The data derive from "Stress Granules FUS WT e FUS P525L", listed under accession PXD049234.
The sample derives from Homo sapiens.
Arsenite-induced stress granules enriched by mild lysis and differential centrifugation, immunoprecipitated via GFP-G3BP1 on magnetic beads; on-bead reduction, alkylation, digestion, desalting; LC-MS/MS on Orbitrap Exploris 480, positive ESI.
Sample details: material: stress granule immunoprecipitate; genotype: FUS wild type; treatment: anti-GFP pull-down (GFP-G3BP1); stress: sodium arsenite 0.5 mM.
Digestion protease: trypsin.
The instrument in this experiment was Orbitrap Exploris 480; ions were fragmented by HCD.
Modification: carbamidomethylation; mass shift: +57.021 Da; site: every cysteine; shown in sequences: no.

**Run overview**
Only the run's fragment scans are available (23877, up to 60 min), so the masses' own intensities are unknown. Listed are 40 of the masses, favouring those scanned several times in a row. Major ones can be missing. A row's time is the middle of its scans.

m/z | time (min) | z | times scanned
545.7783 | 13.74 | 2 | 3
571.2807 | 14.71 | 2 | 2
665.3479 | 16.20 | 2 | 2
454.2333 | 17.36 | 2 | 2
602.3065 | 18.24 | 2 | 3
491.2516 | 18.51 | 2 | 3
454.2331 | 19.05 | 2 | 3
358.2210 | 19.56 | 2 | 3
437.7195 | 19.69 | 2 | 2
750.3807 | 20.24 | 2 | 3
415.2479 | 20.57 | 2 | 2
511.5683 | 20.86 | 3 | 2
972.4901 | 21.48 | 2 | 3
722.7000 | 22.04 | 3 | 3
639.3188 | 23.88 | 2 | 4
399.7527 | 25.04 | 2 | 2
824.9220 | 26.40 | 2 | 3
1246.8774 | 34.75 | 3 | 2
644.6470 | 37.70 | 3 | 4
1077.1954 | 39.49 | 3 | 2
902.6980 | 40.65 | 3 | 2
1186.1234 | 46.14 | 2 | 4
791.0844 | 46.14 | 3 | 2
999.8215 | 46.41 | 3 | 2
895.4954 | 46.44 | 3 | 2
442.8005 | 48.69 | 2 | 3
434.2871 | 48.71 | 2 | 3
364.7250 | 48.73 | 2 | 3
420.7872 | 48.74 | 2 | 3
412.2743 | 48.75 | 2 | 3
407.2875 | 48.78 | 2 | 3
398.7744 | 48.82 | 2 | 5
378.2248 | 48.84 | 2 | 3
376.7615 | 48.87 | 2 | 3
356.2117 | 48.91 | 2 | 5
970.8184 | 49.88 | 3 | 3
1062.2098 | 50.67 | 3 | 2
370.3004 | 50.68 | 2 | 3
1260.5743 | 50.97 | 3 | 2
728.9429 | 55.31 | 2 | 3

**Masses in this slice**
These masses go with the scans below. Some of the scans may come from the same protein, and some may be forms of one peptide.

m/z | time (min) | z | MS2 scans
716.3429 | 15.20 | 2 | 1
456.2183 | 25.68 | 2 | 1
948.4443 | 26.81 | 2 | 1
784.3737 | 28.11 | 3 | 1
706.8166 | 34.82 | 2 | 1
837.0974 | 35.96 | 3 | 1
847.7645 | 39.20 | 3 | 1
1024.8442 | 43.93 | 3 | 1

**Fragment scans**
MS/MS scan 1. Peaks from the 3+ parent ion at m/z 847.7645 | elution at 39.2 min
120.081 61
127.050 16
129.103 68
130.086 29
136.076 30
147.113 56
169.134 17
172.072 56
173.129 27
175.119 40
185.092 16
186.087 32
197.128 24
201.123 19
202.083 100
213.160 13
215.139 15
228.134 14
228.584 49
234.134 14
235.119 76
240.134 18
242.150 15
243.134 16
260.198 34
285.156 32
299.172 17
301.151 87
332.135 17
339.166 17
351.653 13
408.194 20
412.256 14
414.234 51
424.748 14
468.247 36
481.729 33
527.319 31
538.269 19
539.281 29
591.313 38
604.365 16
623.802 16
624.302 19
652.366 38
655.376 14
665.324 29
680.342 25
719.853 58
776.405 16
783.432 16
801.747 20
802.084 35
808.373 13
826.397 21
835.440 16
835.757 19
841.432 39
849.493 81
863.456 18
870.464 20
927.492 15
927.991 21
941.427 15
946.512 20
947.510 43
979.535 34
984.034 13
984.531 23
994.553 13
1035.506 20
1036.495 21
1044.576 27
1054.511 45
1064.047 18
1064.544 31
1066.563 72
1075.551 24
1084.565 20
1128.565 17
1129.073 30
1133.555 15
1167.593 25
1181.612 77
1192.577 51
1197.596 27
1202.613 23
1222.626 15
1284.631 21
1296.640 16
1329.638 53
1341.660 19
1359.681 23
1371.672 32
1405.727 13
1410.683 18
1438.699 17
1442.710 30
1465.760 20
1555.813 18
What each peak is: 120.081 is Imm-F; 129.103 is y1-H2O; 130.086 is y1-NH3; 147.113 is y1; 202.083 is b2; 299.172 is internal-LQG; 301.151 is b3; 412.256 is internal-LLQG; 414.234 is b4; 424.748 is y8^2; 468.247 is y4; 527.319 is b5; 539.281 is y5; 652.366 is y6; 655.376 is b6; 783.432 is b8; 870.464 is b9; 979.535 is y9; 1064.544 is y21^2; 1066.563 is y10; 1197.596 is y11; 1284.631 is y12; 1371.672 is y13; 1442.710 is y14
Call: SNVLLQGASTQASSMSMPVLASFSK - 99%
Source protein: Centriolar coiled-coil protein of 110 kDa (CCP110, O43303)

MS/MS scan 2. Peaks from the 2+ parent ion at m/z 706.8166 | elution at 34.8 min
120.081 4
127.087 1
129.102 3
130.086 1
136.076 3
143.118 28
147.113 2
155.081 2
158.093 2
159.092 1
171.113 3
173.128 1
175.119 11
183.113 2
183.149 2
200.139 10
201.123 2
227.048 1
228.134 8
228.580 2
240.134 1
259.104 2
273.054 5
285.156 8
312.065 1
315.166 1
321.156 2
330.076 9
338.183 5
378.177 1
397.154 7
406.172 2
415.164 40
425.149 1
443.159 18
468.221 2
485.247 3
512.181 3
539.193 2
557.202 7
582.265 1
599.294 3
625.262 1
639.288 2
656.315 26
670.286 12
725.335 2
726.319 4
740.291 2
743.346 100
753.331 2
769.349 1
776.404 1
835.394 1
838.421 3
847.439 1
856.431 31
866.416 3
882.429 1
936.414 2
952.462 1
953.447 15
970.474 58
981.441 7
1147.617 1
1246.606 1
What each peak is: 136.076 is Imm-Y; 158.093 is y1-NH3; 159.092 is Imm-W; 175.119 is y1; 321.156 is y2-NH3; 338.183 is y2; 670.286 is b5; 726.319 is y6-NH3; 743.346 is y6
Call: HSWQMPNGHYR - 70%
Source protein: Voltage-dependent R-type calcium channel subunit alpha-1E (CACNA1E, Q15878), if the peptide is right

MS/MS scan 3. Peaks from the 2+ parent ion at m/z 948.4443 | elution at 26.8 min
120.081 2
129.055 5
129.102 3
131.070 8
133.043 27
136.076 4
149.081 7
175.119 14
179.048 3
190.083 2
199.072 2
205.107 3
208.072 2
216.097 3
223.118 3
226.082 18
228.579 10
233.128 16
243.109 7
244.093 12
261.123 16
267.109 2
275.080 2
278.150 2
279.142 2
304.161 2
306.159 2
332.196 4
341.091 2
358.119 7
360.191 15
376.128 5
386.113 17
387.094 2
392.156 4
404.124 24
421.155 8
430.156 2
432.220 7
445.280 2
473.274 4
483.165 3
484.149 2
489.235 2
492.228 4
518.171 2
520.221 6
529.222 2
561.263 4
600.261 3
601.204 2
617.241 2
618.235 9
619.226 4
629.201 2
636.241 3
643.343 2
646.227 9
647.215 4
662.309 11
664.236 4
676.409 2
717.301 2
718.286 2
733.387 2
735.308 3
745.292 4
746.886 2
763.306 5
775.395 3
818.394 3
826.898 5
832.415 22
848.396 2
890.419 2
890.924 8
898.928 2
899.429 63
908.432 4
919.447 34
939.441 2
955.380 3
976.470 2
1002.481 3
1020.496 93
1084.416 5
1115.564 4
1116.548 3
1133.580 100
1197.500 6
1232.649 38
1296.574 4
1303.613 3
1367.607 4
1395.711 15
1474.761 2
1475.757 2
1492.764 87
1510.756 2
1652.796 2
What each peak is: 133.043 is Imm-C(cam); 136.076 is Imm-Y; 175.119 is y1; 216.097 is a2; 226.082 is b2-H2O; 233.128 is internal-PY-CO; 244.093 is b2; 261.123 is internal-PY; 275.080 is internal-NC; 304.161 is y2; 360.191 is internal-PYV; 376.128 is a3; 386.113 is b3-H2O; 387.094 is b3-NH3; 404.124 is b3; 421.155 is internal-CPY; 432.220 is y3; 473.274 is internal-PYVI; 483.165 is b4-H2O; 484.149 is b4-NH3; 520.221 is internal-CPYV; 561.263 is y4; 636.241 is a5; 646.227 is b5-H2O; 647.215 is b5-NH3; 662.309 is y5; 664.236 is b5; 735.308 is a6; 745.292 is b6-H2O; 746.886 is y13^2; 763.306 is b6; 775.395 is y6; 818.394 is y14-NH3^2; 826.898 is y14^2; 832.415 is y7; 919.447 is y8; 939.441 is precursor-H2O^2; 1002.481 is y9-H2O; 1020.496 is y9; 1115.564 is y10-H2O; 1116.548 is y10-NH3; 1133.580 is y10; 1232.649 is y11; 1395.711 is y12; 1474.761 is y13-H2O; 1475.757 is y13-H2O+i; 1492.764 is y13; 1652.796 is y14
Call: ENCPYVITSGITEQER - 99%
Source protein: Centriolar coiled-coil protein of 110 kDa (CCP110, O43303)

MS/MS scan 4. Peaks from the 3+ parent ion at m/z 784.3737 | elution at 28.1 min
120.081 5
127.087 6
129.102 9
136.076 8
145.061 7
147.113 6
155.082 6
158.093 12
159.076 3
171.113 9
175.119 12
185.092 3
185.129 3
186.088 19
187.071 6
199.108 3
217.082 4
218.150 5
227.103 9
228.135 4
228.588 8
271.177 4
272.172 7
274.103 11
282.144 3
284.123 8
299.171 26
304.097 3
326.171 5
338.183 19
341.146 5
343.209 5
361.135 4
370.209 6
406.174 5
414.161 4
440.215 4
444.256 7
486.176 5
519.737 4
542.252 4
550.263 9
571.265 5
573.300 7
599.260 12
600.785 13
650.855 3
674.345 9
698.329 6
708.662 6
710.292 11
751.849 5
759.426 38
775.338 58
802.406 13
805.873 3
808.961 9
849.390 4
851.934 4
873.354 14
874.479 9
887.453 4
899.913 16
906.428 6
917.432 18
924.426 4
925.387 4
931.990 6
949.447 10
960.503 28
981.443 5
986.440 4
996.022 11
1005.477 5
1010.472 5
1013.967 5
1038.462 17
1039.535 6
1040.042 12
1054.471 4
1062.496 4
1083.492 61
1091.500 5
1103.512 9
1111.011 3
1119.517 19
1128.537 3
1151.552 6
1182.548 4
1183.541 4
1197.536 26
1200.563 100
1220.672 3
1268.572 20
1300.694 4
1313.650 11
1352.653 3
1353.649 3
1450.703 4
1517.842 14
What each peak is: 158.093 is y1-NH3; 171.113 is b2; 175.119 is y1; 228.135 is b3; 272.172 is y2; 284.123 is internal-GPE; 326.171 is internal-PEV; 341.146 is internal-GGPE; 343.209 is y3; 444.256 is y4; 486.176 is internal-TSCH; 519.737 is b10^2; 573.300 is y5; 600.785 is y10^2; 674.345 is y6; 708.662 is y18^3; 802.406 is y7; 805.873 is y13^2; 849.390 is y14^2; 899.913 is y15^2; 917.432 is y8; 949.447 is y16^2; 1010.472 is a10; 1013.967 is y17^2; 1038.462 is b10; 1062.496 is y18^2; 1103.512 is y9; 1111.011 is y20-NH3^2; 1119.517 is y20^2; 1151.552 is b11; 1182.548 is y10-H2O; 1183.541 is y10-NH3; 1200.563 is y10; 1313.650 is y11; 1450.703 is y12
Call: IGGPEVTSCHLPWDQTETAPR - 99%
Source protein: MAP/microtubule affinity-regulating kinase 4 (MARK4, Q96L34)

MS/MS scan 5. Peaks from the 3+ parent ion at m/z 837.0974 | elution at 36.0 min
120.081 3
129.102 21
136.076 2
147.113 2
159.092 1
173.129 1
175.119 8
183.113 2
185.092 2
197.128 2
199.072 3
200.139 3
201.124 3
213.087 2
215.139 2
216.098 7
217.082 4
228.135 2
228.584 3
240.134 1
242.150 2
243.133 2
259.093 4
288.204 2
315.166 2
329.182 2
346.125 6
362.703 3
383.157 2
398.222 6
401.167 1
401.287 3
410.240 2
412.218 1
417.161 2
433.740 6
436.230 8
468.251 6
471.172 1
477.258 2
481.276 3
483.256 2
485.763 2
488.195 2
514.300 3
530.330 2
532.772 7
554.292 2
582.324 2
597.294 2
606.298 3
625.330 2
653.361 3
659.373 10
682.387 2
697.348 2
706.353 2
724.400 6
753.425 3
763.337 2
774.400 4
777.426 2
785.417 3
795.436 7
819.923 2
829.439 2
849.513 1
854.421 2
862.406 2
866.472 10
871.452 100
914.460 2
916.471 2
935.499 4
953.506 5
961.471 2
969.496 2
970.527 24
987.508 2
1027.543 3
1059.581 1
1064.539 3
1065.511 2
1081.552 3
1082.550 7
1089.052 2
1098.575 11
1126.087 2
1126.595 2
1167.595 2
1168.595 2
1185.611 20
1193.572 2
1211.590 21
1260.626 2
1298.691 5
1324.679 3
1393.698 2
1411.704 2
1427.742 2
What each peak is: 173.129 is internal-LS-CO; 175.119 is y1; 183.113 is internal-LS-H2O; 185.092 is internal-PD-CO; 197.128 is internal-VP; 199.072 is internal-SE-H2O; 200.139 is internal-QV-CO; 201.124 is internal-LS; 213.087 is internal-PD; 215.139 is internal-EL-CO; 216.098 is internal-SQ; 217.082 is internal-SE; 228.135 is internal-QV; 240.134 is internal-PAA; 242.150 is b2; 243.133 is internal-EL; 259.093 is internal-EE; 288.204 is y2; 315.166 is internal-SQV; 329.182 is internal-LSQ; 346.125 is internal-SEE; 362.703 is b8^2; 398.222 is b9^2; 401.287 is y3; 410.240 is b4; 412.218 is internal-SQVP; 417.161 is internal-ASEE; 433.740 is b10^2; 436.230 is y7^2; 468.251 is b11-H2O^2; 471.172 is internal-PDEE; 477.258 is b11^2; 481.276 is b5; 483.256 is internal-PAATAA; 485.763 is y8^2; 530.330 is y4; 532.772 is b12-H2O^2; 582.324 is b6; 597.294 is b13-H2O^2; 606.298 is b13^2; 653.361 is b7; 659.373 is y5; 697.348 is b15-H2O^2; 706.353 is b15^2; 724.400 is b8; 774.400 is y6; 777.426 is b9-H2O; 795.436 is b9; 819.923 is b17^2; 854.421 is y7-NH3; 866.472 is b10; 871.452 is y7; 935.499 is b11-H2O; 953.506 is b11; 970.527 is y8; 1064.539 is b12-H2O; 1065.511 is b12-NH3; 1081.552 is y9-NH3; 1082.550 is b12; 1098.575 is y9; 1167.595 is y10-H2O; 1168.595 is y10-NH3; 1185.611 is y10; 1193.572 is b13-H2O; 1211.590 is b13; 1298.691 is y11; 1324.679 is b14; 1393.698 is b15-H2O; 1411.704 is b15; 1427.742 is y12
Call: (+42.01)-AKPAATAAAASEELSQVPDEELLR - 99%
Source protein: Coiled-coil domain-containing protein 85C (CCDC85C, A6NKD9)

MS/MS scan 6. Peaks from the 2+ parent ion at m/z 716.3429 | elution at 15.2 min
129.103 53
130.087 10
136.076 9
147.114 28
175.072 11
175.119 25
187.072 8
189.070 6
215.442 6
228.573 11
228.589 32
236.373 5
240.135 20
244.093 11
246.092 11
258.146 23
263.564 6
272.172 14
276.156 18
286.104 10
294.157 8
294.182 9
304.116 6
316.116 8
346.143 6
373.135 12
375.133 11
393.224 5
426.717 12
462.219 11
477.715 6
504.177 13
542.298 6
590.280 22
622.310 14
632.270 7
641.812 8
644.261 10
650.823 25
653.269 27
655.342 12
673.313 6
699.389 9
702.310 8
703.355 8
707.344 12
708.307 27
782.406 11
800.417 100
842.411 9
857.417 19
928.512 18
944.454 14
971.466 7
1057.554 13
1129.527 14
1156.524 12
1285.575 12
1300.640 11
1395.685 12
What each peak is: 129.103 is y1-H2O; 130.087 is y1-NH3; 147.114 is y1; 187.072 is internal-GE; 189.070 is b2; 244.093 is internal-GGE; 246.092 is b3; 258.146 is y2-H2O; 276.156 is y2; 316.116 is internal-GEE; 373.135 is internal-GGEE; 375.133 is b4; 462.219 is y4; 504.177 is b5; 590.280 is y6; 622.310 is y12^2; 632.270 is b6; 641.812 is y13-H2O^2; 650.823 is y13^2; 703.355 is y7; 707.344 is precursor-H2O^2; 782.406 is y8-H2O; 800.417 is y8; 842.411 is b8; 928.512 is y9; 1057.554 is y10; 1156.524 is b12; 1285.575 is b13; 1300.640 is y13
Call: MGGEEKPIGAGEEK - 99%
Source protein: Threonine--tRNA ligase 1, cytoplasmic (TARS1, P26639)

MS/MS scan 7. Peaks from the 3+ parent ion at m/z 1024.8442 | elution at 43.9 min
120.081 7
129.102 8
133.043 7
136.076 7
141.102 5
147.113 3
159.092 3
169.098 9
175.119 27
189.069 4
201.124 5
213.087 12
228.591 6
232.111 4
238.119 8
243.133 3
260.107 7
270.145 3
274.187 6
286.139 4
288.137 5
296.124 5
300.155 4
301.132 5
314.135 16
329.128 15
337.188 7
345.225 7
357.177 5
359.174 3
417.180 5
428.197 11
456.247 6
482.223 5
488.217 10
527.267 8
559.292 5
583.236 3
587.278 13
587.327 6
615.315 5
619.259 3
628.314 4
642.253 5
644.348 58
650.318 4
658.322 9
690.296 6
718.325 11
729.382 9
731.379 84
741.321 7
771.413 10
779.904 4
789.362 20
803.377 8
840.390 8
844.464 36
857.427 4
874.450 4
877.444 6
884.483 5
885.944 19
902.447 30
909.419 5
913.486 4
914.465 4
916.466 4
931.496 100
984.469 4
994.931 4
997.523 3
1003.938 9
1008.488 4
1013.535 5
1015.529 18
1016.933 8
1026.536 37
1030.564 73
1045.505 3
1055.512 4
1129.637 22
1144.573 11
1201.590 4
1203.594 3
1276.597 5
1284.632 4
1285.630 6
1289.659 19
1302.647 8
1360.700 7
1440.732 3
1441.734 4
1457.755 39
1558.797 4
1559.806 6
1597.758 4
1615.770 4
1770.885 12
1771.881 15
What each peak is: 133.043 is Imm-C(cam); 141.102 is internal-PA-CO; 169.098 is internal-PA; 175.119 is y1; 189.069 is b2; 201.124 is internal-SL; 213.087 is internal-PD; 232.111 is internal-CV-CO; 243.133 is internal-LE; 260.107 is internal-CV; 270.145 is internal-TPA; 274.187 is y2; 286.139 is internal-GVE; 288.137 is b3; 296.124 is internal-TPD-H2O; 300.155 is internal-VEA; 314.135 is internal-TPD; 329.128 is internal-PAC; 345.225 is y3; 357.177 is internal-GVEA; 359.174 is internal-CVV; 417.180 is b4; 428.197 is internal-PACV; 482.223 is internal-PDTPA; 488.217 is b5; 527.267 is internal-PACVV; 587.327 is y5; 642.253 is internal-PDTPAC; 644.348 is y6; 718.325 is b7; 729.382 is y14^2; 731.379 is y7; 779.904 is y15^2; 789.362 is b8; 844.464 is y8; 874.450 is a9; 885.944 is y17^2; 902.447 is b9; 913.486 is y9-H2O; 914.465 is y9-NH3; 931.496 is y9; 997.523 is b10-H2O; 1013.535 is y10-NH3; 1015.529 is b10; 1030.564 is y10; 1129.637 is y11; 1144.573 is b11; 1201.590 is b12; 1284.632 is b13-H2O; 1289.659 is y12; 1302.647 is b13; 1360.700 is y13; 1440.732 is y14-NH3; 1441.734 is y14-NH3+i; 1457.755 is y14; 1558.797 is y15; 1559.806 is y15+i; 1597.758 is b16-H2O; 1615.770 is b16; 1770.885 is y17; 1771.881 is y17+i
Call: MGVEAVMALLEGTPDTPACVVSLSGNQAVR - 99%
Source protein: ATP-dependent 6-phosphofructokinase, muscle type (PFKM, P08237)

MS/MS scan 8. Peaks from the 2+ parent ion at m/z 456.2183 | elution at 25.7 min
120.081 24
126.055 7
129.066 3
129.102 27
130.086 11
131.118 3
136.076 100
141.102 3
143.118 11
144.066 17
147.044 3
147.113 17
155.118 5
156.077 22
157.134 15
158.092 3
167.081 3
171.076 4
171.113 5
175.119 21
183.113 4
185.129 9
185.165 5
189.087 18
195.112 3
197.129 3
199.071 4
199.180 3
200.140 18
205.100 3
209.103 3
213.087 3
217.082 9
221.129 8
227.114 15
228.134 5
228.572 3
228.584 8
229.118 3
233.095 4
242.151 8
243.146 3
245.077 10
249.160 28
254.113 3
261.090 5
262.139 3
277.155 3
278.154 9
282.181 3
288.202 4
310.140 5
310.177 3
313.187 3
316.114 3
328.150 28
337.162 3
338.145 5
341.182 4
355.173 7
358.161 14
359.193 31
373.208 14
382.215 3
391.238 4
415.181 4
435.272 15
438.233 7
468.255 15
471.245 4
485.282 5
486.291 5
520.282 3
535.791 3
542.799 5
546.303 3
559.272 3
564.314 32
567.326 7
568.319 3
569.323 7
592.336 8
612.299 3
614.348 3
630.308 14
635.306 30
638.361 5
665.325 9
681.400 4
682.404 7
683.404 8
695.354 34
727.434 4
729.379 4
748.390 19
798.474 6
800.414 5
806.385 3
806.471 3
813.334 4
What each peak is: 120.081 is Imm-F; 158.092 is y1-NH3; 175.119 is y1; 189.087 is a2; 199.071 is b2-H2O; 217.082 is b2; 288.202 is y2; 435.272 is y3; 546.303 is y4-H2O; 564.314 is y4; 695.354 is y5
Call: DTMEFIR - 95%
Source protein: Centriolar coiled-coil protein of 110 kDa (CCP110, O43303)

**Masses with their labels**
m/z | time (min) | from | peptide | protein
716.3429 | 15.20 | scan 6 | MGGEEKPIGAGEEK | TARS1
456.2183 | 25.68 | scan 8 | DTMEFIR | CCP110
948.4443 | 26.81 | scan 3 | ENCPYVITSGITEQER | CCP110
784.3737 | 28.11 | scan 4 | IGGPEVTSCHLPWDQTETAPR | MARK4
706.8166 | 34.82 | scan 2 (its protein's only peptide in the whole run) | HSWQMPNGHYR (uncertain) | CACNA1E, if the peptide is right (rests on one peptide)
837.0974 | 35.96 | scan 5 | (+42.01)-AKPAATAAAASEELSQVPDEELLR | CCDC85C
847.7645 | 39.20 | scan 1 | SNVLLQGASTQASSMSMPVLASFSK | CCP110
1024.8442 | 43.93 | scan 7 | MGVEAVMALLEGTPDTPACVVSLSGNQAVR | PFKM

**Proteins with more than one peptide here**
- Scans 1, 3 and 8: 3 peptides of Centriolar coiled-coil protein of 110 kDa (CCP110, O43303). These scans cover residues 298-322, 598-613 and 829-835 of its 1012 residues.